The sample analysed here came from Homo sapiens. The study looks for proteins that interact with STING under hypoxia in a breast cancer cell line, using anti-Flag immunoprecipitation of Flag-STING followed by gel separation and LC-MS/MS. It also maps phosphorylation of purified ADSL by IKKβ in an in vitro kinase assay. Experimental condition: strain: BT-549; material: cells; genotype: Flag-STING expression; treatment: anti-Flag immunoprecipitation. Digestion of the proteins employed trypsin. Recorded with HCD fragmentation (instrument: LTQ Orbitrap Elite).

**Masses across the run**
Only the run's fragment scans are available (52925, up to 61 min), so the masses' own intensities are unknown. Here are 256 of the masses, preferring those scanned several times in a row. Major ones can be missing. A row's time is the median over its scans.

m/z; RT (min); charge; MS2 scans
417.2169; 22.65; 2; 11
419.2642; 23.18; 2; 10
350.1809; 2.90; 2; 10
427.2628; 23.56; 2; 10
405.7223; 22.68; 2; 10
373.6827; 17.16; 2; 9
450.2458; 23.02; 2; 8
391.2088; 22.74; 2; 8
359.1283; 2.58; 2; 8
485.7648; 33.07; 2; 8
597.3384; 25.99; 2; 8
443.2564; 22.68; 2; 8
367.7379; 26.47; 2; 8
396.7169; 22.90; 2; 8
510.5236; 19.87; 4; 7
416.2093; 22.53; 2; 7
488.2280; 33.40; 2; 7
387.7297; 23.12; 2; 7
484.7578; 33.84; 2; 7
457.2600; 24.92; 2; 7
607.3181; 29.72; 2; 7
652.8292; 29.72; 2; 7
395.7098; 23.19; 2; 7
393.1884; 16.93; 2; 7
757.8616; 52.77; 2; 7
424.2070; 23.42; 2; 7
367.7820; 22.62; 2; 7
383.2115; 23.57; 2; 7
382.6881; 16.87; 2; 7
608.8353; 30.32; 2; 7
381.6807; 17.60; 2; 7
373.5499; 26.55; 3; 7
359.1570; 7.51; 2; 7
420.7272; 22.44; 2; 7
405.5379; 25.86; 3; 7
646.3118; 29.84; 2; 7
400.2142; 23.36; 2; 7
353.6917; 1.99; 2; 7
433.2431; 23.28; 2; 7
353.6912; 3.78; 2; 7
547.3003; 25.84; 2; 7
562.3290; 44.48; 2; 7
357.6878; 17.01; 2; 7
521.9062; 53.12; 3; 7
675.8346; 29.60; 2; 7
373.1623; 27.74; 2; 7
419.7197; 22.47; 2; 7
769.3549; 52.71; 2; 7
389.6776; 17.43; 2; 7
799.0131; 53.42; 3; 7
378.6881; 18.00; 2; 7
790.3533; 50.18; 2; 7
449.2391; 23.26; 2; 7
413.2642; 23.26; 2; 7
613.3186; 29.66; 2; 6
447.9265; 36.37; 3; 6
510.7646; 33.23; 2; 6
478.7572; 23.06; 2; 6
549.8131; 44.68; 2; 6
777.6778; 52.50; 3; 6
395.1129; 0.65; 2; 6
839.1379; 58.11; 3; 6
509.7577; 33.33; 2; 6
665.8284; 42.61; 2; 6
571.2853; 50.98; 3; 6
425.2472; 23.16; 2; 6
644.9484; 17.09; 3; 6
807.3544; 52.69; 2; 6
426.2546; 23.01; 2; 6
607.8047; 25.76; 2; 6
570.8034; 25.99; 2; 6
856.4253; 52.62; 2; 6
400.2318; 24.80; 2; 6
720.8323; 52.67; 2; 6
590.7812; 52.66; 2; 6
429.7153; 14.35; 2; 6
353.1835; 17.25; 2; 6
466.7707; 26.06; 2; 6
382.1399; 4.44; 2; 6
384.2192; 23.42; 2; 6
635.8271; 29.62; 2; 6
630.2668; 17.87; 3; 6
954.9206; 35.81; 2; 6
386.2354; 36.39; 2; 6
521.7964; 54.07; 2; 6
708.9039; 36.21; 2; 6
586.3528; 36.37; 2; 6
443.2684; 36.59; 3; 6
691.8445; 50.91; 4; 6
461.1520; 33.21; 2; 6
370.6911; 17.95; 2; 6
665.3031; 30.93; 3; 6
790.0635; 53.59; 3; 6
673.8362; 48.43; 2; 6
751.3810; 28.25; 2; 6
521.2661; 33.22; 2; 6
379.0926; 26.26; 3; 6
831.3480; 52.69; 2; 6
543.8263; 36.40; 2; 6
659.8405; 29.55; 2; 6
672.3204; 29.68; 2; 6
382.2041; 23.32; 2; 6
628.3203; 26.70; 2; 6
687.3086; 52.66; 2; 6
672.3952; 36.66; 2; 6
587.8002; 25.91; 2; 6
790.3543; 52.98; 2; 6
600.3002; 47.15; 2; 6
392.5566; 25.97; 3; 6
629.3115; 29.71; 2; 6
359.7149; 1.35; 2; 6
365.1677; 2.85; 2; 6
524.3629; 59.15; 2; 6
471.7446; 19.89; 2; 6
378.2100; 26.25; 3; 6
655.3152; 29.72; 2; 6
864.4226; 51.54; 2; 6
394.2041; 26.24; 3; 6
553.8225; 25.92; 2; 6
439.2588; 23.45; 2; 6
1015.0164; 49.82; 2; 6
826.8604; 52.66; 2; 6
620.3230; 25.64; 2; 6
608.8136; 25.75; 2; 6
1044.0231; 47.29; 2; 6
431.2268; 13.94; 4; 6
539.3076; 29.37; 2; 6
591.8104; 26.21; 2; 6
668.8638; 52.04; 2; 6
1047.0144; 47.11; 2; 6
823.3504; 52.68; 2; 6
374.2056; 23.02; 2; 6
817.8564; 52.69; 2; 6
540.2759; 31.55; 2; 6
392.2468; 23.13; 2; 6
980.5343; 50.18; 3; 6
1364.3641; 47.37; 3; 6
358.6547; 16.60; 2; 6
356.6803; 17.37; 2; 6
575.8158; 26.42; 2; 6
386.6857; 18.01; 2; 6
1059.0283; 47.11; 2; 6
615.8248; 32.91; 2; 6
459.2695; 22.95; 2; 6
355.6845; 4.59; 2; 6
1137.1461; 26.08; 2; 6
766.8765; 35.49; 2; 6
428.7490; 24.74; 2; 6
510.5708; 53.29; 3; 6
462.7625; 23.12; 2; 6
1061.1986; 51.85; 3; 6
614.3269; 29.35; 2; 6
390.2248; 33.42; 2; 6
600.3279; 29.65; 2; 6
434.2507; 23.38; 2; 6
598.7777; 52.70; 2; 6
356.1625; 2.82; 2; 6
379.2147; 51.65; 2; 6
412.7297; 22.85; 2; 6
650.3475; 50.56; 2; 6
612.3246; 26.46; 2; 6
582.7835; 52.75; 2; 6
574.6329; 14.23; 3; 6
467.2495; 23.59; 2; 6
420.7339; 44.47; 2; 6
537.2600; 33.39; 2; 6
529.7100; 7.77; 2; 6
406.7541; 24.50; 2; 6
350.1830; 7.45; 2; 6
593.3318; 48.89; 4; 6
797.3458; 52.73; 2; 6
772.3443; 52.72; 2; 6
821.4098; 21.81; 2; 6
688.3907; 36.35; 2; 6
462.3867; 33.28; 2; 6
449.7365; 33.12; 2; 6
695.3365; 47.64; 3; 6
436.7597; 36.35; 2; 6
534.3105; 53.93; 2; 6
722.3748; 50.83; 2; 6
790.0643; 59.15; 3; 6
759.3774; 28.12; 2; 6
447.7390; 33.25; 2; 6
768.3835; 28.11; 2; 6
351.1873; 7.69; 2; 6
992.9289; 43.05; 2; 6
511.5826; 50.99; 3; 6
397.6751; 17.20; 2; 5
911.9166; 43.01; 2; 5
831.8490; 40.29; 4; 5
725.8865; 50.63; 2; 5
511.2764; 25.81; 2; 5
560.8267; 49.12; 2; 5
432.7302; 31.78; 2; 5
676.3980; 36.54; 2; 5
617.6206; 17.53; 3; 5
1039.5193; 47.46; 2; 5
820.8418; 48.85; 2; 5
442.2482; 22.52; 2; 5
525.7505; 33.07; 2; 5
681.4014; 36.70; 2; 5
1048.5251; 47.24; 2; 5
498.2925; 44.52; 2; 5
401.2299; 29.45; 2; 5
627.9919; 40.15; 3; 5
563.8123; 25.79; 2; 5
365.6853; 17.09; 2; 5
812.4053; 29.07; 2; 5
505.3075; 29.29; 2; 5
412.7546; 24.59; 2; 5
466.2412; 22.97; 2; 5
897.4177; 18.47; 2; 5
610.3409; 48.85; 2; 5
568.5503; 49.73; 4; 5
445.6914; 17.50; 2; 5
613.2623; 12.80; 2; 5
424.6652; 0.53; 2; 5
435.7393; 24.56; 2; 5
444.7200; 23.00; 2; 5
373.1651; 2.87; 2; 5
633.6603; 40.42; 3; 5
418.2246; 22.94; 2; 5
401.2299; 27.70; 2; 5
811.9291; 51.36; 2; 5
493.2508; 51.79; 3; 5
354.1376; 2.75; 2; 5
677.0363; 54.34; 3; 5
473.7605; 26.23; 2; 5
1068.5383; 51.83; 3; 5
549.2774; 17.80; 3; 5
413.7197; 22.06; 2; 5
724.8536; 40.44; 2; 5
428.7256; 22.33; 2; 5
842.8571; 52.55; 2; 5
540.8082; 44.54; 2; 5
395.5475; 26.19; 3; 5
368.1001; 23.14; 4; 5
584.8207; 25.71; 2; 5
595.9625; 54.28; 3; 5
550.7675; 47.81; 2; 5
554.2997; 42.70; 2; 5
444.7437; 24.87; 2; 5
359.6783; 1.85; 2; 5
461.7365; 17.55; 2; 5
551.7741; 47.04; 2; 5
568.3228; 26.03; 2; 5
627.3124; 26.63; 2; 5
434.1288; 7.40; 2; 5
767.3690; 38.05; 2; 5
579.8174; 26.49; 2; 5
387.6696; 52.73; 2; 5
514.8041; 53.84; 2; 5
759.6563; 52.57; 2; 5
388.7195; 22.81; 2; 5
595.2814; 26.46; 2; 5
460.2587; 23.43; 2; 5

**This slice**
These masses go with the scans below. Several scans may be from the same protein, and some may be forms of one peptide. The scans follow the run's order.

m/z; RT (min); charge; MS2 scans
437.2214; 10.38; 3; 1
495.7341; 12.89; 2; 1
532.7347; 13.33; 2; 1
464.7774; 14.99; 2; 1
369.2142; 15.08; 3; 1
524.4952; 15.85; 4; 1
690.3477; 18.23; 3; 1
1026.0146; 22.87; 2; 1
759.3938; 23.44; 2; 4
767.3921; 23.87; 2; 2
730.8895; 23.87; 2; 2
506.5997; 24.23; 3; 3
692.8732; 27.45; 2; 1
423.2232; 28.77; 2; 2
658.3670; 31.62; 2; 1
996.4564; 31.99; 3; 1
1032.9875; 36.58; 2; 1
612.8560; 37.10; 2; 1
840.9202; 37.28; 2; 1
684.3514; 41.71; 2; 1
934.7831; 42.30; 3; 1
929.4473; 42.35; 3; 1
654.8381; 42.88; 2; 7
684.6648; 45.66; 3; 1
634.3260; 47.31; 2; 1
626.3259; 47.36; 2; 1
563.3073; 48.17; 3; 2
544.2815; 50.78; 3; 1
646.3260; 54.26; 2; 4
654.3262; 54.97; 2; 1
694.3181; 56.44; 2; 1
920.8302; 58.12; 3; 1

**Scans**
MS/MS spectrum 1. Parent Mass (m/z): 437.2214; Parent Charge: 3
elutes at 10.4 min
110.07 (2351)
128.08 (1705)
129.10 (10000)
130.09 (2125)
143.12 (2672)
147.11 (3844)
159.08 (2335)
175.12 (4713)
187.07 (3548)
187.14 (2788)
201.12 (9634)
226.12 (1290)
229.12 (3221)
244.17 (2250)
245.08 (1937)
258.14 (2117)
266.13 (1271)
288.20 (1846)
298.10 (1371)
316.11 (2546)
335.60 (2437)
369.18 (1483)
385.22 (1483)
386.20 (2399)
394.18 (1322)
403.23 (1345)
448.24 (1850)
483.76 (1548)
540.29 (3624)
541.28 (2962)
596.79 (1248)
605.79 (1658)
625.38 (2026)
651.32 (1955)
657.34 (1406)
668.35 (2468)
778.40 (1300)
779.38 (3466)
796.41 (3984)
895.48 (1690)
Candidates:
  VQ(deam)DAVQQHQQK - confident
Source protein: ATPase family AAA domain-containing protein 3A (ATAD3A, Q9NVI7)
Labelled peaks: 110.07 -> H immonium, 129.10 -> y(1)-H2O, 130.09 -> y(1)-NH3, 147.11 -> y(1), 159.08 -> internal DA-CO, 187.07 -> internal DA, 201.12 -> a(2), 229.12 -> b(2), 245.08 -> internal Q(deam)D, 258.14 -> y(2)-NH3, 266.13 -> internal QH, 316.11 -> internal Q(deam)DA, 385.22 -> y(3)-H2O, 386.20 -> y(3)-NH3, 394.18 -> internal QQH, 403.23 -> y(3), 448.24 -> y(7) 2+, 483.76 -> y(8) 2+, 540.29 -> y(4), 541.28 -> y(9) 2+, 596.79 -> y(10)-H2O 2+, 605.79 -> y(10) 2+, 651.32 -> y(5)-NH3, 668.35 -> y(5), 779.38 -> y(6)-NH3, 796.41 -> y(6), 895.48 -> y(7)

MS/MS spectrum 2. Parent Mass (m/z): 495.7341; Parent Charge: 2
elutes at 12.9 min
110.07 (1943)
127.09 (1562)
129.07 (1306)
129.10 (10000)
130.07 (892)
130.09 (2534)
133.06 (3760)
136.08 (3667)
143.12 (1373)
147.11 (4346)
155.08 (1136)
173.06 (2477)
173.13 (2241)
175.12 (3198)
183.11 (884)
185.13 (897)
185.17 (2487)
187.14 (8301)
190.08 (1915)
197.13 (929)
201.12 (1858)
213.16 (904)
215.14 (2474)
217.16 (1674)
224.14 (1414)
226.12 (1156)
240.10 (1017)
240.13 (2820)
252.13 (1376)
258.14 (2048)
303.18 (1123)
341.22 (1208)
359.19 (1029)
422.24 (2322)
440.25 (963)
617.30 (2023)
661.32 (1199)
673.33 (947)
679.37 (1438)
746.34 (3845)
Candidates:
  KETWQQGN - confident
Labelled peaks: 133.06 -> y(1), 173.06 -> y(2)-NH3, 190.08 -> y(2), 240.13 -> b(2)-H2O, 258.14 -> b(2), 359.19 -> b(3), 673.33 -> b(5)

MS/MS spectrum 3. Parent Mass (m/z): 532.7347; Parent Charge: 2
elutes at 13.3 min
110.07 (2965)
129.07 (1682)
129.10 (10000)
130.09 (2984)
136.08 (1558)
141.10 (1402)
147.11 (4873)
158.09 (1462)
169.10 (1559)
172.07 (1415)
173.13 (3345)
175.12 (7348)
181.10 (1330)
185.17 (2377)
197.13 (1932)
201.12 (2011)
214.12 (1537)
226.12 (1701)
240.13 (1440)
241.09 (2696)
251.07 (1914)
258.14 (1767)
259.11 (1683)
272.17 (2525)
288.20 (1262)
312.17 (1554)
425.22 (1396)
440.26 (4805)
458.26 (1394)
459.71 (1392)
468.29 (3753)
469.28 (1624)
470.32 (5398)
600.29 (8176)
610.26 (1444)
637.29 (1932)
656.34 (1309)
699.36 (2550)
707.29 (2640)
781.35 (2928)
Candidates:
  GGGSVC(cam)P(ox)VC(cam)R - tentative
Source protein: E3 ubiquitin-protein ligase TRIM21 (TRIM21, P19474), if the peptide is right
Labelled peaks: 158.09 -> y(1)-NH3, 172.07 -> b(3), 175.12 -> y(1), 241.09 -> b(4)-H2O, 259.11 -> b(4), 707.29 -> y(5)

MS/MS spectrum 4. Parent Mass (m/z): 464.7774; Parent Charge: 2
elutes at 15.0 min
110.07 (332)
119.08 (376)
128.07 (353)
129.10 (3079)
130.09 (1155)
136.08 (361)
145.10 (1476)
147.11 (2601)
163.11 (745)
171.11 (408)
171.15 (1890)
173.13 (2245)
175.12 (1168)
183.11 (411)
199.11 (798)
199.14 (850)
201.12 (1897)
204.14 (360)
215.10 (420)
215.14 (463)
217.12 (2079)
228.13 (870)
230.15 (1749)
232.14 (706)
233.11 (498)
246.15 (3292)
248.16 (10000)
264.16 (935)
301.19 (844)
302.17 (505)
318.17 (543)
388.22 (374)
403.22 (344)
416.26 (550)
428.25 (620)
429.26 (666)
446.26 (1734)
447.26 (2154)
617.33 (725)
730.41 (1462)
Candidates:
  VVITQSPGK - confident
Source protein: Transmembrane protein 185A (TMEM185A, Q8NFB2) (or a close relative)
Labelled peaks: 129.10 -> y(1)-H2O, 130.09 -> y(1)-NH3, 147.11 -> y(1), 171.15 -> a(2), 199.14 -> b(2), 204.14 -> y(2), 301.19 -> y(3), 388.22 -> y(4), 617.33 -> y(6), 730.41 -> y(7)

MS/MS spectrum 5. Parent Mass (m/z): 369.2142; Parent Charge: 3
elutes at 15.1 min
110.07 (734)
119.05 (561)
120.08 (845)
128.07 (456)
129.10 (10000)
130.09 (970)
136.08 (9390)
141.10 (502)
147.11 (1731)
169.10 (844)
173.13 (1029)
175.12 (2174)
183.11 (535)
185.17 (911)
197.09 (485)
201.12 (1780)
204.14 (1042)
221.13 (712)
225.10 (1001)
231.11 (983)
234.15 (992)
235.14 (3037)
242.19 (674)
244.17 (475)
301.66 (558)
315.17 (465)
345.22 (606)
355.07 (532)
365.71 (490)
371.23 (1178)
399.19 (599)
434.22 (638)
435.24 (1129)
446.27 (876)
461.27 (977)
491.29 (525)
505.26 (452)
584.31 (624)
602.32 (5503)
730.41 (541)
Candidates:
  YVLKPATEGK - confident
Source protein: ATPase family AAA domain-containing protein 3A (ATAD3A, Q9NVI7) (or a close relative)
Labelled peaks: 129.10 -> y(1)-H2O, 130.09 -> y(1)-NH3, 136.08 -> Y immonium, 141.10 -> internal PA-CO, 147.11 -> y(1), 169.10 -> internal PA, 204.14 -> y(2), 235.14 -> a(2), 242.19 -> internal LK, 301.66 -> y(6) 2+, 315.17 -> y(3)-H2O, 365.71 -> y(7) 2+, 399.19 -> internal PATE, 434.22 -> y(4), 505.26 -> y(5), 584.31 -> y(6)-H2O, 602.32 -> y(6), 730.41 -> y(7)

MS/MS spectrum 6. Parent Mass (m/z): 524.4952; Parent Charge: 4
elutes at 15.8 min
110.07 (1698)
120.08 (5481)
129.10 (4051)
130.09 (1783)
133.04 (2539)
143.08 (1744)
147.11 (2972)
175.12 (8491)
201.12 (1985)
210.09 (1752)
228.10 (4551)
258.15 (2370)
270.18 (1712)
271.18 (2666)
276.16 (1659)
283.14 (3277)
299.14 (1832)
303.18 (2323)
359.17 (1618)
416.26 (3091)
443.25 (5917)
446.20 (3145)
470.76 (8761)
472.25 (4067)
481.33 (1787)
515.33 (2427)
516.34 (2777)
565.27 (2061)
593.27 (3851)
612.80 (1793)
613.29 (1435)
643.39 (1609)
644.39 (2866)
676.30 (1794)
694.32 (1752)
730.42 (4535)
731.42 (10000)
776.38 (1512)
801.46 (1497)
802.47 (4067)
Candidates:
  SRN(deam)SFTC(cam)QVTHEGNTVEK - fairly confident
Labelled peaks: 110.07 -> H immonium, 120.08 -> F immonium, 129.10 -> y(1)-H2O, 130.09 -> y(1)-NH3, 133.04 -> C(cam) immonium, 147.11 -> y(1), 258.15 -> y(2)-H2O, 276.16 -> y(2), 359.17 -> b(3), 446.20 -> b(4), 565.27 -> a(5), 593.27 -> b(5), 612.80 -> y(11)-NH3 2+, 676.30 -> b(6)-H2O, 694.32 -> b(6), 776.38 -> y(7)

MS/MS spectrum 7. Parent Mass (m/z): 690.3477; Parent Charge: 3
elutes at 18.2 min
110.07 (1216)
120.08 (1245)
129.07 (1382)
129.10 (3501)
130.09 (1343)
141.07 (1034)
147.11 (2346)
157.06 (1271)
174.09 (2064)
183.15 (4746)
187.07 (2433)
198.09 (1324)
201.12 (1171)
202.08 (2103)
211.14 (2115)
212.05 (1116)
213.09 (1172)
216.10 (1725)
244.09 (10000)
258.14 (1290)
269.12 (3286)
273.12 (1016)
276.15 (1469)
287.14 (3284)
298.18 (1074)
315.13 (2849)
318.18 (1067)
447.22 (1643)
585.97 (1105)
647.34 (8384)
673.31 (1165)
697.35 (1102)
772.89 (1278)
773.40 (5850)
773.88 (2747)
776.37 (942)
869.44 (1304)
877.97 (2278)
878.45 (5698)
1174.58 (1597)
Candidates:
  AN(deam)GAPISQGVDTANPTKQGNK - fairly confident
Labelled peaks: 129.10 -> y(1)-H2O, 130.09 -> y(1)-NH3, 147.11 -> y(1), 187.07 -> b(2), 216.10 -> a(3), 244.09 -> b(3), 273.12 -> internal SQG, 287.14 -> a(4), 298.18 -> internal PIS, 315.13 -> b(4), 318.18 -> y(3), 772.89 -> y(15) 2+, 869.44 -> y(8)-NH3, 877.97 -> y(17) 2+, 878.45 -> b(10)-H2O

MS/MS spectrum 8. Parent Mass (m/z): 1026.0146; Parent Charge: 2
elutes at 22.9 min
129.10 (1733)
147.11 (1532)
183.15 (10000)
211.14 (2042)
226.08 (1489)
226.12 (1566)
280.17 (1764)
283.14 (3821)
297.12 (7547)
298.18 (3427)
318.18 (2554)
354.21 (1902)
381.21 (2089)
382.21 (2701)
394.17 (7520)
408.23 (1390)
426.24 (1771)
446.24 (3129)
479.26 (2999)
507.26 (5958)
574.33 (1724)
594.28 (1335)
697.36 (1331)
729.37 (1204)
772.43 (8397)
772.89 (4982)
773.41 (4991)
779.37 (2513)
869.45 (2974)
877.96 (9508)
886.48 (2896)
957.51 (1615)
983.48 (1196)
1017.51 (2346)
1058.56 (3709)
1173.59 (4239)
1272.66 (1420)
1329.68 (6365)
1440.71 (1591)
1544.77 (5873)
Relative to scan 7, the neutral mass is about 18.01 Da lighter. The peaks in common include that scan's y(1), y(3), y(15) 2+ and y(17) 2+. Shifted by that mass: scan 7's b(3) to 226.08, b(4) to 297.12.
Candidates:
  AN(-nh3)GAPISQGVDTANPTKQGNK - leaning
Labelled peaks: 129.10 -> y(1)-H2O, 147.11 -> y(1), 183.15 -> internal PI-CO, 211.14 -> internal PI, 226.08 -> b(3), 226.12 -> internal GAP, 280.17 -> internal PIS-H2O, 283.14 -> internal ANP, 297.12 -> b(4), 298.18 -> internal PIS, 318.18 -> y(3), 394.17 -> b(5), 426.24 -> internal PISQ, 446.24 -> y(4), 479.26 -> a(6), 507.26 -> b(6), 574.33 -> y(5), 594.28 -> b(7), 729.37 -> y(14) 2+, 772.43 -> y(7), 772.89 -> y(15) 2+, 779.37 -> b(9), 869.45 -> y(8)-NH3, 877.96 -> y(17) 2+, 886.48 -> y(8), 957.51 -> y(9), 1017.51 -> parent-NH3 2+, 1058.56 -> y(10), 1173.59 -> y(11), 1272.66 -> y(12), 1329.68 -> y(13), 1440.71 -> y(14)-NH3, 1544.77 -> y(15)

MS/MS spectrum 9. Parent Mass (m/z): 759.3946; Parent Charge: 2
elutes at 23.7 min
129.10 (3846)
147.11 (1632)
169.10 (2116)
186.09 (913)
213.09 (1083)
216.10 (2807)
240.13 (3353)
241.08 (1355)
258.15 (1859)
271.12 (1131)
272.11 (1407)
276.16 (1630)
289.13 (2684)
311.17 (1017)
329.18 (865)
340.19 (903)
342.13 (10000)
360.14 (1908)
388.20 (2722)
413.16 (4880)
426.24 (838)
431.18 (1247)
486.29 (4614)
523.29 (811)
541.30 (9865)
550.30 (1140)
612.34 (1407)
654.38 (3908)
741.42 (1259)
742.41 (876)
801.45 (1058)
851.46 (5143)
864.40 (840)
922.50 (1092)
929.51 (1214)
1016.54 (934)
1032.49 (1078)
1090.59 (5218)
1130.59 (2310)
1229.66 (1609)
Candidates:
  C(cam)KVNSGAFPAPIEK - confident
Labelled peaks: 129.10 -> y(1)-H2O, 147.11 -> y(1), 216.10 -> internal SGA, 258.15 -> y(2)-H2O, 272.11 -> b(2)-NH3, 276.16 -> y(2), 289.13 -> b(2), 340.19 -> internal PIE, 388.20 -> b(3), 486.29 -> y(4), 654.38 -> y(6), 801.45 -> y(7), 864.40 -> b(8), 929.51 -> y(9), 1016.54 -> y(10), 1032.49 -> b(10), 1130.59 -> y(11), 1229.66 -> y(12)

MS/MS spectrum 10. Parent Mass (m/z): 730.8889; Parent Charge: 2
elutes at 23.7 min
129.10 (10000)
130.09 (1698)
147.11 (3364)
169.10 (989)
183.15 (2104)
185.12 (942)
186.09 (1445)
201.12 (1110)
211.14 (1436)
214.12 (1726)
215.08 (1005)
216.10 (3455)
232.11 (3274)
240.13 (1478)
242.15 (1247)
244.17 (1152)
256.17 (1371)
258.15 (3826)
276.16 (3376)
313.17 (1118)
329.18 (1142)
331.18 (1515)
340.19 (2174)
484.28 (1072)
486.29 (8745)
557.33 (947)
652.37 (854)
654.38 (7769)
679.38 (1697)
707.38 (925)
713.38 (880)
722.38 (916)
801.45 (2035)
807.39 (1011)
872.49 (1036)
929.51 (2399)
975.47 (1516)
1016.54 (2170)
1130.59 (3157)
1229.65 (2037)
Relative to scan 9, the neutral mass is about 57.01 Da lighter. Shared peaks include scan 9's y(2), y(4), y(6), y(7), y(9), y(10), y(11) and y(12). Shifted by that mass: that scan's b(8) to 807.39, b(10) to 975.47.
Candidates:
  CKVNSGAFPAPIEK - confident
Labelled peaks: 129.10 -> y(1)-H2O, 130.09 -> y(1)-NH3, 147.11 -> y(1), 169.10 -> internal PA, 183.15 -> internal PI-CO, 211.14 -> internal PI, 214.12 -> internal VN, 215.08 -> b(2)-NH3, 216.10 -> internal SGA, 232.11 -> b(2), 258.15 -> y(2)-H2O, 276.16 -> y(2), 313.17 -> b(3)-H2O, 331.18 -> b(3), 340.19 -> internal PIE, 486.29 -> y(4), 557.33 -> y(5), 654.38 -> y(6), 679.38 -> y(13) 2+, 722.38 -> parent-NH3 2+, 801.45 -> y(7), 807.39 -> b(8), 872.49 -> y(8), 929.51 -> y(9), 975.47 -> b(10), 1016.54 -> y(10), 1130.59 -> y(11), 1229.65 -> y(12)

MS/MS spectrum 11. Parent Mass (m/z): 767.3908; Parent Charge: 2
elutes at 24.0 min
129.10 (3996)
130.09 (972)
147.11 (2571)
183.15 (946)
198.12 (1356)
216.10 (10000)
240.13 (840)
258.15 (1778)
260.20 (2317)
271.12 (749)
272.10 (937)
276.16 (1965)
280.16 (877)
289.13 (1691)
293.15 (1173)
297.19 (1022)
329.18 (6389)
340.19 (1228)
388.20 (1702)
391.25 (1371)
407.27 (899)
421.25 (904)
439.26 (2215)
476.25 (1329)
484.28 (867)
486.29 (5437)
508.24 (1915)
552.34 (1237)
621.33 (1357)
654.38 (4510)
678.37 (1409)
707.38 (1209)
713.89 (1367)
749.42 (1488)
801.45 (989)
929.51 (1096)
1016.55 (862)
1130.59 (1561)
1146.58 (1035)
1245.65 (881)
Candidates: no confident match

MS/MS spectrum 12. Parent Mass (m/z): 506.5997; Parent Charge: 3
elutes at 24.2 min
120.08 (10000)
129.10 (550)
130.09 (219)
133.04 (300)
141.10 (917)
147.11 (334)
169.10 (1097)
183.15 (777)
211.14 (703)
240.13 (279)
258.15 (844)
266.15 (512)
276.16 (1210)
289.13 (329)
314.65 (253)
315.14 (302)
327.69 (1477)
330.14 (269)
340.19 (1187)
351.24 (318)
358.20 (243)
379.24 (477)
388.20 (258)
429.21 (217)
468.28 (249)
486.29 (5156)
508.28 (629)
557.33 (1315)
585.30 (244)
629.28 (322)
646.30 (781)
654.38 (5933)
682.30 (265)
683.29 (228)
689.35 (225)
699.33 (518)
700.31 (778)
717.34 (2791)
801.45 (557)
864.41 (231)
The same neutral mass as scan 9, in a different charge state. The peaks in common include scan 9's b(2), b(3), b(8), y(1), y(2), y(4), y(6) and y(7).
Candidates:
  C(cam)KVNSGAFPAPIEK - confident
Labelled peaks: 120.08 -> F immonium, 129.10 -> y(1)-H2O, 130.09 -> y(1)-NH3, 133.04 -> a(1), 141.10 -> internal PA-CO, 147.11 -> y(1), 169.10 -> internal PA, 183.15 -> internal PI-CO, 211.14 -> internal PI, 258.15 -> y(2)-H2O, 266.15 -> internal PAP, 276.16 -> y(2), 289.13 -> b(2), 314.65 -> b(6)-H2O 2+, 315.14 -> b(6)-NH3 2+, 327.69 -> y(6) 2+, 330.14 -> internal NSGA, 340.19 -> internal PIE, 379.24 -> internal PAPI, 388.20 -> b(3), 468.28 -> y(4)-H2O, 486.29 -> y(4), 508.28 -> internal PAPIE, 557.33 -> y(5), 629.28 -> b(6)-NH3, 646.30 -> b(6), 654.38 -> y(6), 689.35 -> a(7), 699.33 -> b(7)-H2O, 700.31 -> b(7)-NH3, 717.34 -> b(7), 801.45 -> y(7), 864.41 -> b(8)

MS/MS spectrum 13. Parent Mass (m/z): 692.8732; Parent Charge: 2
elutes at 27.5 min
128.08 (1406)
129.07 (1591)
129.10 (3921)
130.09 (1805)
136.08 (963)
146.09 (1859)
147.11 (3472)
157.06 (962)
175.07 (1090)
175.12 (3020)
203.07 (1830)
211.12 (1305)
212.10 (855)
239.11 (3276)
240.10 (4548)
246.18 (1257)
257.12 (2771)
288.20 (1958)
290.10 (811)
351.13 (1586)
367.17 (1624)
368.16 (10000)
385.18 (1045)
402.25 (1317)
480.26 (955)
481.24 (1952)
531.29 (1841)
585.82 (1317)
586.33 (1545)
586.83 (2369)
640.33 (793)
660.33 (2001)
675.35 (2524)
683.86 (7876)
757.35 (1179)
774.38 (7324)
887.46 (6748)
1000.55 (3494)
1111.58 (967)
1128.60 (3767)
Candidates:
  QQQLLNEENLR - fairly confident
Source protein: ATPase family AAA domain-containing protein 3A (ATAD3A, Q9NVI7) (or a close relative)
Labelled peaks: 175.12 -> y(1), 239.11 -> b(2)-H2O, 240.10 -> b(2)-NH3, 257.12 -> b(2), 288.20 -> y(2), 367.17 -> b(3)-H2O, 368.16 -> b(3)-NH3, 402.25 -> y(3), 480.26 -> b(4)-H2O, 481.24 -> b(4)-NH3, 531.29 -> y(4), 660.33 -> y(5), 683.86 -> parent-H2O 2+, 757.35 -> y(6)-NH3, 774.38 -> y(6), 887.46 -> y(7), 1000.55 -> y(8), 1111.58 -> y(9)-NH3, 1128.60 -> y(9)

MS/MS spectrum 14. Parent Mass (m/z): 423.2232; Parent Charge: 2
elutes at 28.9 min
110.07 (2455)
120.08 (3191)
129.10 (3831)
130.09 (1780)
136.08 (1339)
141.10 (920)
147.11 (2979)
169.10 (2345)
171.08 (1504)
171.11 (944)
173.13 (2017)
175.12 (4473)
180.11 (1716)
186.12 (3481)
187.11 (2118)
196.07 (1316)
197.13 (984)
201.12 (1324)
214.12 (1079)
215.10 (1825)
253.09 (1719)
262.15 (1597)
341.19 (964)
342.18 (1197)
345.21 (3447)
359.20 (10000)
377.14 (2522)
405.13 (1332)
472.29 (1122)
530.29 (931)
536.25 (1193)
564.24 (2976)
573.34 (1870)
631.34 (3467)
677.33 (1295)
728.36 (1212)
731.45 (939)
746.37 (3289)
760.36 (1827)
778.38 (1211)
Candidates:
  VDTANPTK - confident
Labelled peaks: 129.10 -> y(1)-H2O, 130.09 -> y(1)-NH3, 147.11 -> y(1), 187.11 -> a(2), 215.10 -> b(2), 345.21 -> y(3), 530.29 -> y(5), 631.34 -> y(6), 728.36 -> y(7)-H2O, 746.37 -> y(7)

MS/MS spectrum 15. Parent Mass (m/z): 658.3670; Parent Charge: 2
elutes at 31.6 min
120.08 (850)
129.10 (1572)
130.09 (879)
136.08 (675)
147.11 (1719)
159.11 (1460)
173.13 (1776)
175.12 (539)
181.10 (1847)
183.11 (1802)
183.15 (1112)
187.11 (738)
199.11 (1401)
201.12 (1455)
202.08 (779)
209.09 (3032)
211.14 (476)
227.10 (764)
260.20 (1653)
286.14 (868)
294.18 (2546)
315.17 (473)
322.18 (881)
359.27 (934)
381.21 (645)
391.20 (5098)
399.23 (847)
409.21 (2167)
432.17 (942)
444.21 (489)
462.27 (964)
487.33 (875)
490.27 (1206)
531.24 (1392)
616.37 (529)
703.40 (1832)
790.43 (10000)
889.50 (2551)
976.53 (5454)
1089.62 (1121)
Candidates:
  EPISVSSEQVLK - fairly confident
Source protein: Carbonic anhydrase 2 (CA2, P00918)
Labelled peaks: 129.10 -> y(1)-H2O, 130.09 -> y(1)-NH3, 147.11 -> y(1), 159.11 -> internal SV-CO, 173.13 -> internal IS-CO, 183.11 -> internal IS-H2O, 183.15 -> internal PI-CO, 187.11 -> internal SV, 199.11 -> a(2), 201.12 -> internal IS, 209.09 -> b(2)-H2O, 211.14 -> internal PI, 227.10 -> b(2), 260.20 -> y(2), 322.18 -> b(3)-H2O, 359.27 -> y(3), 409.21 -> b(4)-H2O, 432.17 -> internal SSEQ, 444.21 -> internal SEQV, 487.33 -> y(4), 616.37 -> y(5), 703.40 -> y(6), 790.43 -> y(7), 889.50 -> y(8), 976.53 -> y(9), 1089.62 -> y(10)

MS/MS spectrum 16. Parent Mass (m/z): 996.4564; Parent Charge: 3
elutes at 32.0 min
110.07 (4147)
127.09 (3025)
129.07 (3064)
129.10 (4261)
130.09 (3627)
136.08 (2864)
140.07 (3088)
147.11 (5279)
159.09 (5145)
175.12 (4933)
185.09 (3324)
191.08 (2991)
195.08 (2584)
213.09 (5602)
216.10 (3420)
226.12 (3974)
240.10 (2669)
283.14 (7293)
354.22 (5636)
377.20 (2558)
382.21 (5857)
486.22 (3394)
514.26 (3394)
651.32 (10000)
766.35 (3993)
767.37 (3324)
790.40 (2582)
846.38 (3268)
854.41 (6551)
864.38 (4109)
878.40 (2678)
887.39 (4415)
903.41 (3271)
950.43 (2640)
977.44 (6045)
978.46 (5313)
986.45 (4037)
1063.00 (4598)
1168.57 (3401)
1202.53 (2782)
Candidates: not identified

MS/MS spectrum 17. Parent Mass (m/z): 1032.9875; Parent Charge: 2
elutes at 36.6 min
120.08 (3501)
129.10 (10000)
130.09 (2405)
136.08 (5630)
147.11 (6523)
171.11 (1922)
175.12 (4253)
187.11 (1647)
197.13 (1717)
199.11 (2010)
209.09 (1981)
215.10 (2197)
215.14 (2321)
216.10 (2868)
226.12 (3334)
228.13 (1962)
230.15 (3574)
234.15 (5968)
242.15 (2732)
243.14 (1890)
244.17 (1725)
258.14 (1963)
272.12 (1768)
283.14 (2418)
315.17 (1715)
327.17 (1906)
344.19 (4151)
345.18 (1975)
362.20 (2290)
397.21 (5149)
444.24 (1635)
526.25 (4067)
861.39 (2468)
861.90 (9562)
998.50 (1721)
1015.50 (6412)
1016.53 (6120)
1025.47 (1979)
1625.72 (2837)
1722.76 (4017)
Candidates:
  KNTPPTMDTDGSYFLYSK - fairly confident
Labelled peaks: 120.08 -> F immonium, 129.10 -> y(1)-H2O, 130.09 -> y(1)-NH3, 136.08 -> Y immonium, 147.11 -> y(1), 226.12 -> b(2)-NH3, 234.15 -> y(2), 243.14 -> b(2), 327.17 -> b(3)-NH3, 344.19 -> b(3), 397.21 -> y(3), 861.39 -> y(15) 2+

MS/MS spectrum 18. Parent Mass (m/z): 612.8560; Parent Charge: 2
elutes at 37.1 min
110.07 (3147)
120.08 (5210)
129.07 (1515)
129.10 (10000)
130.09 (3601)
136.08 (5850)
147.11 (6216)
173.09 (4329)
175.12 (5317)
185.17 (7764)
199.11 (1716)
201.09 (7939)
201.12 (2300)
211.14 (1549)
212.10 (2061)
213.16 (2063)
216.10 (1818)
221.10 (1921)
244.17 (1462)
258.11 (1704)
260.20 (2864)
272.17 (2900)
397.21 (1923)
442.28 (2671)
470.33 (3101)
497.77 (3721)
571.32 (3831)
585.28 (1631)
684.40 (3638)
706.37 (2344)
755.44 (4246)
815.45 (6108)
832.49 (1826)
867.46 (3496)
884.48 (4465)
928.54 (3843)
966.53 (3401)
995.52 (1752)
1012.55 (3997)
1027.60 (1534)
Candidates:
  LVQEALEAVPR - confident
Source protein: Periodic tryptophan protein 2 homolog (PWP2, Q15269)
Labelled peaks: 175.12 -> y(1), 185.17 -> a(2), 213.16 -> b(2), 272.17 -> y(2), 397.21 -> internal EAVP, 442.28 -> y(4), 497.77 -> y(9)-H2O 2+, 571.32 -> y(5), 684.40 -> y(6), 755.44 -> y(7), 867.46 -> y(8)-NH3, 884.48 -> y(8), 995.52 -> y(9)-NH3, 1012.55 -> y(9)

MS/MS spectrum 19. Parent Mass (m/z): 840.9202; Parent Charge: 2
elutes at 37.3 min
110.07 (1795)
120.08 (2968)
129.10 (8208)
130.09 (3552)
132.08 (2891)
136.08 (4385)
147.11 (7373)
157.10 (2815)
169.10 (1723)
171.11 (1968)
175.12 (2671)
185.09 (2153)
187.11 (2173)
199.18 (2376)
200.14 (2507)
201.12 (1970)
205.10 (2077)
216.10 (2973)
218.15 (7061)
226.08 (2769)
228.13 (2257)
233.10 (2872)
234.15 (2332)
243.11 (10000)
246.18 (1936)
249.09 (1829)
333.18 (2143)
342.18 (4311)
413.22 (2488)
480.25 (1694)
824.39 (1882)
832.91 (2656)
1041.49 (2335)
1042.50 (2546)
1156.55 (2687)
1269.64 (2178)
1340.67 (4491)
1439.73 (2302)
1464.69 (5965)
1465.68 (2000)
Candidates: unknown

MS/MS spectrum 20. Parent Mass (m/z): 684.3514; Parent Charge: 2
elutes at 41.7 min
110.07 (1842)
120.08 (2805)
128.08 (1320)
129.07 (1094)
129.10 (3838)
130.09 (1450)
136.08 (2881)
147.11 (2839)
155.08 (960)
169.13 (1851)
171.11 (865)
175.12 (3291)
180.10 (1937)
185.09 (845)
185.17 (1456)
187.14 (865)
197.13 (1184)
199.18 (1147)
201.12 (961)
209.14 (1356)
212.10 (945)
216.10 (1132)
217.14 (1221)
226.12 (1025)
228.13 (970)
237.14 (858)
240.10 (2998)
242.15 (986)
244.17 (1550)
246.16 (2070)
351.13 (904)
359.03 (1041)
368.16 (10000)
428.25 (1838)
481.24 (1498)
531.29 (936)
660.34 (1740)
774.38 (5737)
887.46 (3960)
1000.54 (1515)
Compared with scan 13, this peptide measures about 17.04 Da lighter. Shared peaks include that scan's y(1), y(4), y(5), y(6), y(7) and y(8).
Candidates:
  (pyro)-QQQLLNEENLR - confident
Source protein: ATPase family AAA domain-containing protein 3A (ATAD3A, Q9NVI7) (or a close relative)
Labelled peaks: 175.12 -> y(1), 212.10 -> a(2), 228.13 -> internal LN, 240.10 -> b(2), 242.15 -> internal QL, 351.13 -> b(3)-NH3, 368.16 -> b(3), 481.24 -> b(4), 531.29 -> y(4), 660.34 -> y(5), 774.38 -> y(6), 887.46 -> y(7), 1000.54 -> y(8)

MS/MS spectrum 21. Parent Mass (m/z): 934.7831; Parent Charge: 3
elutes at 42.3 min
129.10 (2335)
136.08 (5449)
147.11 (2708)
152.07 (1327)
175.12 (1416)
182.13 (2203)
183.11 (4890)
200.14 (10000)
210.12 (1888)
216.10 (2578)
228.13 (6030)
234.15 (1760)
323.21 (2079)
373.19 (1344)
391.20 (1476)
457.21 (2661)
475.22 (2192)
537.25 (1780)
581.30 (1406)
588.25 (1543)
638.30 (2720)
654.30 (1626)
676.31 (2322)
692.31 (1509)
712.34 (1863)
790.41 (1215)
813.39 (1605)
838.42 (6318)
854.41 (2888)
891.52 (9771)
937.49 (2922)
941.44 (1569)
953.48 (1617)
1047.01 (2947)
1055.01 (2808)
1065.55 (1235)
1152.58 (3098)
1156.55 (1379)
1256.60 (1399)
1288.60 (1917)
Candidates:
  QVYTMAPPKEEM(ox)TQSQVSITC(cam)MVK - leaning
  QVYTM(ox)APPKEEMTQSQVSITC(cam)MVK - doubtful
Same sequence; the site is what is uncertain.
Labelled peaks (best match): 129.10 -> y(1)-H2O, 136.08 -> Y immonium, 147.11 -> y(1), 200.14 -> a(2), 210.12 -> b(2)-H2O, 216.10 -> internal QS, 228.13 -> b(2), 323.21 -> internal PPK, 373.19 -> b(3)-H2O, 391.20 -> b(3), 475.22 -> b(4)-NH3, 537.25 -> y(4), 581.30 -> internal PPKEE, 638.30 -> y(5), 676.31 -> b(6)-H2O, 838.42 -> y(7), 937.49 -> y(8), 1055.01 -> y(18) 2+, 1065.55 -> y(9), 1152.58 -> y(10), 1256.60 -> b(11)-H2O

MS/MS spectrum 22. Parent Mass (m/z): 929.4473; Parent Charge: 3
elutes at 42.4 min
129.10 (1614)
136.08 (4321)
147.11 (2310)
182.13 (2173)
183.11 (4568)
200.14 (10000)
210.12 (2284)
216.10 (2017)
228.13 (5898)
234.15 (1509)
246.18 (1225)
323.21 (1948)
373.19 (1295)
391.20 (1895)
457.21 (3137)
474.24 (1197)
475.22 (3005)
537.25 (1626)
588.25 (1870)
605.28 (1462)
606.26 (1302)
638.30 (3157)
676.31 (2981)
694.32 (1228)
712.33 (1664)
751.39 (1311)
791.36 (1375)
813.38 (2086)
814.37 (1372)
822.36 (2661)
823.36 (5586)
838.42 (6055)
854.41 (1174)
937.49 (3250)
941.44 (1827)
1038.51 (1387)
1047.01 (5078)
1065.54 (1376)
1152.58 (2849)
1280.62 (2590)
Candidates:
  QVYTMAPPKEEMTQSQVSITC(cam)MVK - confident
Labelled peaks: 129.10 -> y(1)-H2O, 136.08 -> Y immonium, 147.11 -> y(1), 200.14 -> a(2), 210.12 -> b(2)-H2O, 216.10 -> internal QS, 228.13 -> b(2), 246.18 -> y(2), 323.21 -> internal PPK, 373.19 -> b(3)-H2O, 391.20 -> b(3), 474.24 -> b(4)-H2O, 475.22 -> b(4)-NH3, 537.25 -> y(4), 605.28 -> b(5)-H2O, 606.26 -> b(5)-NH3, 638.30 -> y(5), 676.31 -> b(6)-H2O, 694.32 -> b(6), 712.33 -> internal PPKEEM, 751.39 -> y(6), 838.42 -> y(7), 937.49 -> y(8), 941.44 -> y(16)-NH3 2+, 1047.01 -> y(18) 2+, 1065.54 -> y(9), 1152.58 -> y(10)

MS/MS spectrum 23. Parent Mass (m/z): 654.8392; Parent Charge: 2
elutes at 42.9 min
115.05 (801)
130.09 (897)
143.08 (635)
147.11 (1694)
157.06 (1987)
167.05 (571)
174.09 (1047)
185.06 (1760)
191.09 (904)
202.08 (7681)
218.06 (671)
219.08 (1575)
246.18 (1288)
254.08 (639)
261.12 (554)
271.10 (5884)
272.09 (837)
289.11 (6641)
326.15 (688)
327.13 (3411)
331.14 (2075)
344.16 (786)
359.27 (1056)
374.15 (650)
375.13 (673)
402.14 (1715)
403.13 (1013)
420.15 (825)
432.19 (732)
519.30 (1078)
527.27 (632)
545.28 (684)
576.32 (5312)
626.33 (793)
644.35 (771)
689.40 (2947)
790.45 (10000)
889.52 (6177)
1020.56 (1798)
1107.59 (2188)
Candidates:
  SNSMVTLGC(cam)LVK - confident
Labelled peaks: 130.09 -> y(1)-NH3, 147.11 -> y(1), 174.09 -> a(2), 185.06 -> b(2)-NH3, 191.09 -> internal SM-CO, 202.08 -> b(2), 218.06 -> internal GC(cam), 219.08 -> internal SM, 246.18 -> y(2), 261.12 -> a(3), 271.10 -> b(3)-H2O, 272.09 -> b(3)-NH3, 289.11 -> b(3), 331.14 -> internal LGC(cam), 359.27 -> y(3), 402.14 -> b(4)-H2O, 403.13 -> b(4)-NH3, 420.15 -> b(4), 432.19 -> internal NSMV, 519.30 -> y(4), 576.32 -> y(5), 689.40 -> y(6), 790.45 -> y(7), 889.52 -> y(8), 1020.56 -> y(9), 1107.59 -> y(10)

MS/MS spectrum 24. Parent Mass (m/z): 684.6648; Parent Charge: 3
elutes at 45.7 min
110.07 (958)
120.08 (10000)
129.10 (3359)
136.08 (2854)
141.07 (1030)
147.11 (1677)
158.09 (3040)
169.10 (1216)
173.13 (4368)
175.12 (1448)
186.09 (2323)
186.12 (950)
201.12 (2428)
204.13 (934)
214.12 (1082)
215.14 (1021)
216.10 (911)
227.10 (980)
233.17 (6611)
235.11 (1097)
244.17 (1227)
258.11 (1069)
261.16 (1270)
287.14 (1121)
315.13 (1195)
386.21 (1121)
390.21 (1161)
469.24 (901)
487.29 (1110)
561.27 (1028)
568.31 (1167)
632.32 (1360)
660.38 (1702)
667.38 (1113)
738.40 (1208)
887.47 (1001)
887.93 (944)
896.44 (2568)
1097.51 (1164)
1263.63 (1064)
Candidates: no reliable match

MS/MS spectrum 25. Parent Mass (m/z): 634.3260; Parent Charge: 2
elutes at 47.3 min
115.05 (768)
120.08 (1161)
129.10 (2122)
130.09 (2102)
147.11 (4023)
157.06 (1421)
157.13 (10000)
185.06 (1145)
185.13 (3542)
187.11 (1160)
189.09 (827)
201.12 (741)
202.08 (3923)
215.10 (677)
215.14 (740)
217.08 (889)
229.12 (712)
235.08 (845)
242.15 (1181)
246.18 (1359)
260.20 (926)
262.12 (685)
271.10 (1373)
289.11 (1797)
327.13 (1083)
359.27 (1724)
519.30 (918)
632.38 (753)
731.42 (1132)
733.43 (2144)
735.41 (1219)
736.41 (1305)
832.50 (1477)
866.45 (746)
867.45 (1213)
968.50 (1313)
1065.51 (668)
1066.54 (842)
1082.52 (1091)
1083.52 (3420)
Relative to scan 23, the neutral mass is about 41.03 Da lighter. The peaks in common include scan 23's b(2), b(3), y(1), y(2) and y(3).
Candidates:
  SNSM(ox)VTLGCLVK - confident
Labelled peaks: 129.10 -> y(1)-H2O, 130.09 -> y(1)-NH3, 147.11 -> y(1), 185.06 -> b(2)-NH3, 202.08 -> b(2), 246.18 -> y(2), 271.10 -> b(3)-H2O, 289.11 -> b(3), 359.27 -> y(3), 519.30 -> y(5), 632.38 -> y(6), 733.43 -> y(7), 832.50 -> y(8)

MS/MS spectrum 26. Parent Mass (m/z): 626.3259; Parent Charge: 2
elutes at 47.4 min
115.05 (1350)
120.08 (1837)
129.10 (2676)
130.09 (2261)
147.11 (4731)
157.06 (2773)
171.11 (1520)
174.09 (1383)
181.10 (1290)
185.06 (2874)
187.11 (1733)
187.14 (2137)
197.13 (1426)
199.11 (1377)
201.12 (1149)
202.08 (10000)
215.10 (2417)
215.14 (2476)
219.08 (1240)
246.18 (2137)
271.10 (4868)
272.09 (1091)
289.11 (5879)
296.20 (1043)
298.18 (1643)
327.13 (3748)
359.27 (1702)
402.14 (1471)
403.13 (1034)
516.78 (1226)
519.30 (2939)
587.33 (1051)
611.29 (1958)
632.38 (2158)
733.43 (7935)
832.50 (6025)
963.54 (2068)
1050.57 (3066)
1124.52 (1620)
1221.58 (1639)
Against scan 23, this peptide measures about 57.03 Da lighter. Shared peaks include that scan's b(2), b(3), y(1), y(2) and y(3). Shifted by that mass: that scan's y(5) to 519.30, y(6) to 632.38, y(7) to 733.43, y(8) to 832.50, y(9) to 963.54.
Candidates:
  SNSMVTLGCLVK - confident
Labelled peaks: 129.10 -> y(1)-H2O, 130.09 -> y(1)-NH3, 147.11 -> y(1), 171.11 -> internal LG, 174.09 -> a(2), 185.06 -> b(2)-NH3, 187.14 -> internal TL-CO, 197.13 -> internal TL-H2O, 201.12 -> internal VT, 202.08 -> b(2), 215.14 -> internal TL, 219.08 -> internal SM, 246.18 -> y(2), 271.10 -> b(3)-H2O, 272.09 -> b(3)-NH3, 289.11 -> b(3), 359.27 -> y(3), 402.14 -> b(4)-H2O, 403.13 -> b(4)-NH3, 516.78 -> y(10)-H2O 2+, 519.30 -> y(5), 632.38 -> y(6), 733.43 -> y(7), 832.50 -> y(8), 963.54 -> y(9), 1050.57 -> y(10)

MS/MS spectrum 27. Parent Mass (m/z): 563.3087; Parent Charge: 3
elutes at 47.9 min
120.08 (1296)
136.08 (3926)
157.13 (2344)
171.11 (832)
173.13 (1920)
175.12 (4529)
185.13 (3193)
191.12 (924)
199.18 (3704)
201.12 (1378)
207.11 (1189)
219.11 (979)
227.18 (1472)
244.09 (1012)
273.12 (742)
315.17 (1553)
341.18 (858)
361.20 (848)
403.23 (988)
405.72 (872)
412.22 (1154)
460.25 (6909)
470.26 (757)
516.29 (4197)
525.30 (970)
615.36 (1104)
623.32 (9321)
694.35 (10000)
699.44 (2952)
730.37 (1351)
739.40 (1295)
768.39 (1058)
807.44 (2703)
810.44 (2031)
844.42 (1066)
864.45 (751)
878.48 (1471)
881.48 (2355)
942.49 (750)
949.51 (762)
Candidates:
  IINEPTAAAIAYGLDR - confident
Source protein: Heat shock 70 kDa protein 1A (HSPA1A, P0DMV8) (or a close relative)
Labelled peaks: 136.08 -> Y immonium, 157.13 -> internal AI-CO, 171.11 -> internal GL, 175.12 -> y(1), 185.13 -> internal AI, 199.18 -> a(2), 227.18 -> b(2), 244.09 -> internal NE, 273.12 -> y(2)-NH3, 315.17 -> internal TAAA, 341.18 -> internal PTAA, 403.23 -> y(3), 412.22 -> internal PTAAA, 460.25 -> y(4), 470.26 -> b(4), 525.30 -> internal PTAAAI, 623.32 -> y(5), 694.35 -> y(6), 739.40 -> b(7), 807.44 -> y(7), 810.44 -> b(8), 864.45 -> b(9)-NH3, 878.48 -> y(8), 881.48 -> b(9), 949.51 -> y(9)

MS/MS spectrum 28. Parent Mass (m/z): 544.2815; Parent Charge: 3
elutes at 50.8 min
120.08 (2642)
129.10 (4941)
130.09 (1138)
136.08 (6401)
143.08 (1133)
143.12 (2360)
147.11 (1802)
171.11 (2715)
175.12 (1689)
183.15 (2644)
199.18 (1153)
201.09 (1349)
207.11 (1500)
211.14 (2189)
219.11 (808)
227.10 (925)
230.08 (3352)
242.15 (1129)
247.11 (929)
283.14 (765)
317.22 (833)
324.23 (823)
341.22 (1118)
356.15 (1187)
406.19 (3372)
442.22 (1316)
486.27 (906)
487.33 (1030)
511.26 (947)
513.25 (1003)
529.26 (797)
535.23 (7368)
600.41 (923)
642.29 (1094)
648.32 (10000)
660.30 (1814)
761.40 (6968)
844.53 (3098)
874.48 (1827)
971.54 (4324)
Candidates:
  VAAAESMPLLLEC(cam)AR - confident
Source protein: Importin-5 (IPO5, O00410)
Labelled peaks: 143.08 -> internal AA, 143.12 -> a(2), 171.11 -> b(2), 175.12 -> y(1), 183.15 -> internal PL-CO, 201.09 -> internal AE, 211.14 -> internal PL, 242.15 -> b(3), 324.23 -> internal PLL, 406.19 -> y(3), 486.27 -> y(8) 2+, 511.26 -> b(6)-H2O, 529.26 -> b(6), 535.23 -> y(4), 642.29 -> b(7)-H2O, 648.32 -> y(5), 761.40 -> y(6), 874.48 -> y(7), 971.54 -> y(8)

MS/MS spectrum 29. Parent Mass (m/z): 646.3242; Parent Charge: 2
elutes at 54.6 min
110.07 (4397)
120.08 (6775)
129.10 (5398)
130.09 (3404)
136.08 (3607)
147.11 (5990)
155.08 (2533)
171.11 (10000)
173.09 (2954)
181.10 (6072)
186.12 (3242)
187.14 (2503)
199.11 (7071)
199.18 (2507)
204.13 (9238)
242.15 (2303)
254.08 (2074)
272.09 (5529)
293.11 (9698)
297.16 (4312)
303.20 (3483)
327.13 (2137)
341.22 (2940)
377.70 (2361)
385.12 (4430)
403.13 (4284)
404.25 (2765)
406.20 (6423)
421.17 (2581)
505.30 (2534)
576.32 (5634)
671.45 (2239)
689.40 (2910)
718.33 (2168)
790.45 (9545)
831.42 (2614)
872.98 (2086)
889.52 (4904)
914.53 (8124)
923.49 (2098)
Compared with scan 23, the neutral mass is about 17.03 Da lighter. The peaks in common include scan 23's y(1), y(5), y(6), y(7) and y(8). Shifted by that mass: scan 23's b(3) to 272.09, b(4) to 403.13.
Candidates:
  SN(-nh3)SMVTLGC(cam)LVK - leaning
Labelled peaks: 129.10 -> y(1)-H2O, 130.09 -> y(1)-NH3, 147.11 -> y(1), 254.08 -> b(3)-H2O, 272.09 -> b(3), 385.12 -> b(4)-H2O, 403.13 -> b(4), 576.32 -> y(5), 689.40 -> y(6), 790.45 -> y(7), 889.52 -> y(8)

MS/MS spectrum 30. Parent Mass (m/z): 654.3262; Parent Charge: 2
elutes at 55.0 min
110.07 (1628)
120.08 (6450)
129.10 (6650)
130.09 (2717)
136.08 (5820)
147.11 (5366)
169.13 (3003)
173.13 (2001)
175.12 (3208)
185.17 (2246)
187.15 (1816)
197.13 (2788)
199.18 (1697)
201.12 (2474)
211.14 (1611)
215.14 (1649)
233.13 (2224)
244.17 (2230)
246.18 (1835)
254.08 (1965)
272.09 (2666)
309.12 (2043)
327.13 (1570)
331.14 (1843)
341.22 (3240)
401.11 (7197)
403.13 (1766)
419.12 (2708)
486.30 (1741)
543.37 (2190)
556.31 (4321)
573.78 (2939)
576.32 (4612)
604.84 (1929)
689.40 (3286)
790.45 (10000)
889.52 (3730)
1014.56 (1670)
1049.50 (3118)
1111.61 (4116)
Against scan 23, this peptide measures about 1.03 Da lighter. Shared peaks include that scan's y(1), y(2), y(5), y(6), y(7) and y(8). Shifted by that mass: scan 23's b(4) to 419.12.
Candidates:
  SN(-nh3)SM(ox)VTLGC(cam)LVK - leaning
Labelled peaks: 129.10 -> y(1)-H2O, 130.09 -> y(1)-NH3, 147.11 -> y(1), 246.18 -> y(2), 254.08 -> b(3)-H2O, 272.09 -> b(3), 331.14 -> internal LGC(cam), 401.11 -> b(4)-H2O, 419.12 -> b(4), 576.32 -> y(5), 689.40 -> y(6), 790.45 -> y(7), 889.52 -> y(8)

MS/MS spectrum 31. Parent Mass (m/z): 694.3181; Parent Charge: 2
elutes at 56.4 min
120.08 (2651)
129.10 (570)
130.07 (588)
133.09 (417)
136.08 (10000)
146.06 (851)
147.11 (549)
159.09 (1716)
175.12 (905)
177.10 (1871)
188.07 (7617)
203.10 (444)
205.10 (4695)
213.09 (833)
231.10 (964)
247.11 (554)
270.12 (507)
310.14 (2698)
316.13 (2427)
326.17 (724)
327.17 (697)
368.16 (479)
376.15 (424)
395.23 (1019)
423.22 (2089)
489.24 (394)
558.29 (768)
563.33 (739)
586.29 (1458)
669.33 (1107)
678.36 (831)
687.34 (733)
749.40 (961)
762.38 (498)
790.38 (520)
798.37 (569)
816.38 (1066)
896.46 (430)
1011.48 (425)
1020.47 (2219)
Candidates:
  GFYPPDIYTEW - tentative
Labelled peaks: 120.08 -> F immonium, 136.08 -> Y immonium, 159.09 -> W immonium, 177.10 -> a(2), 203.10 -> internal TE-CO, 205.10 -> b(2), 213.09 -> internal PD, 231.10 -> internal TE, 310.14 -> internal PPD, 316.13 -> y(2)-H2O, 326.17 -> internal PDI, 368.16 -> b(3), 423.22 -> internal PPDI, 489.24 -> internal PDIY, 586.29 -> internal PPDIY, 762.38 -> a(7), 790.38 -> b(7), 1020.47 -> y(8)

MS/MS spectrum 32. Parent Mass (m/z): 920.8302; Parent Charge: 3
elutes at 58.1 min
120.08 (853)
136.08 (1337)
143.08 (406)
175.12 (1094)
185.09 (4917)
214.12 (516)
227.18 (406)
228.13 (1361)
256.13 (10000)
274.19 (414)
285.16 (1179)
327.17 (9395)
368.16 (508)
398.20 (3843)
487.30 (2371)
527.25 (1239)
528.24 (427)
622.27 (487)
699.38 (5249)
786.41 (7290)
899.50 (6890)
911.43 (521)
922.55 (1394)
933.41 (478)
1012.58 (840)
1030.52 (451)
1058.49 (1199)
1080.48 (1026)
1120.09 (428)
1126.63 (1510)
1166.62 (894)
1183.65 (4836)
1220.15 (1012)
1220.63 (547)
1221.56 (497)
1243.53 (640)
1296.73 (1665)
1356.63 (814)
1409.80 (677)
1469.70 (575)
Candidates: no confident match

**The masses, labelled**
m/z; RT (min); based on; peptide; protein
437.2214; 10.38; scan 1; VQ(deam)DAVQQHQQK; ATAD3A
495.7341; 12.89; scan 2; KETWQQGN; -
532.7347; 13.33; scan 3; GGGSVC(cam)P(ox)VC(cam)R (only a guess); TRIM21, if the peptide is right
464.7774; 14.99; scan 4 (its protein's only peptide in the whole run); VVITQSPGK; TMEM185A (or a close relative) (rests on one peptide)
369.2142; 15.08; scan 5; YVLKPATEGK; ATAD3A (or a close relative)
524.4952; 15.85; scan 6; SRN(deam)SFTC(cam)QVTHEGNTVEK; -
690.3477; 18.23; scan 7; AN(deam)GAPISQGVDTANPTKQGNK; -
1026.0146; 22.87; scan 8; AN(-nh3)GAPISQGVDTANPTKQGNK (uncertain); -
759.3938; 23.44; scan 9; C(cam)KVNSGAFPAPIEK; -
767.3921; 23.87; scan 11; unassigned; -
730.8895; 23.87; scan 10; CKVNSGAFPAPIEK; -
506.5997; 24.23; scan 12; C(cam)KVNSGAFPAPIEK; -
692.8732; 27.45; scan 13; QQQLLNEENLR; ATAD3A (or a close relative)
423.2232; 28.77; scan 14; VDTANPTK; -
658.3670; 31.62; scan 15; EPISVSSEQVLK; CA2
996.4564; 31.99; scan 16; unassigned; -
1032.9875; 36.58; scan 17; KNTPPTMDTDGSYFLYSK; -
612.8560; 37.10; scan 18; LVQEALEAVPR; PWP2
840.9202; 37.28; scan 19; unassigned; -
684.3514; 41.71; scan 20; (pyro)-QQQLLNEENLR; ATAD3A (or a close relative)
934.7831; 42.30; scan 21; QVYTMAPPKEEM(ox)TQSQVSITC(cam)MVK (uncertain); -
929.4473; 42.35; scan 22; QVYTMAPPKEEMTQSQVSITC(cam)MVK; -
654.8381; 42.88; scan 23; SNSMVTLGC(cam)LVK; -
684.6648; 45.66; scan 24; unassigned; -
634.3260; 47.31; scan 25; SNSM(ox)VTLGCLVK; -
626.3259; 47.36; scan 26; SNSMVTLGCLVK; -
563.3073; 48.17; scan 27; IINEPTAAAIAYGLDR; HSPA1A (or a close relative)
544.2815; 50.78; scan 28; VAAAESMPLLLEC(cam)AR; IPO5
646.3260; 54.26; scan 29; SN(-nh3)SMVTLGC(cam)LVK (uncertain); -
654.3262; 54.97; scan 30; SN(-nh3)SM(ox)VTLGC(cam)LVK (uncertain); -
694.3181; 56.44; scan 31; GFYPPDIYTEW (uncertain); -
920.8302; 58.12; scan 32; unassigned; -

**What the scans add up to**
- Scans 1, 5, 13 and 20: 3 peptides of ATPase family AAA domain-containing protein 3A (ATAD3A, Q9NVI7). These scans cover residues 147-157, 492-501 and 558-568 of its 586 residues. 2 of the peptides could also come from a close relative.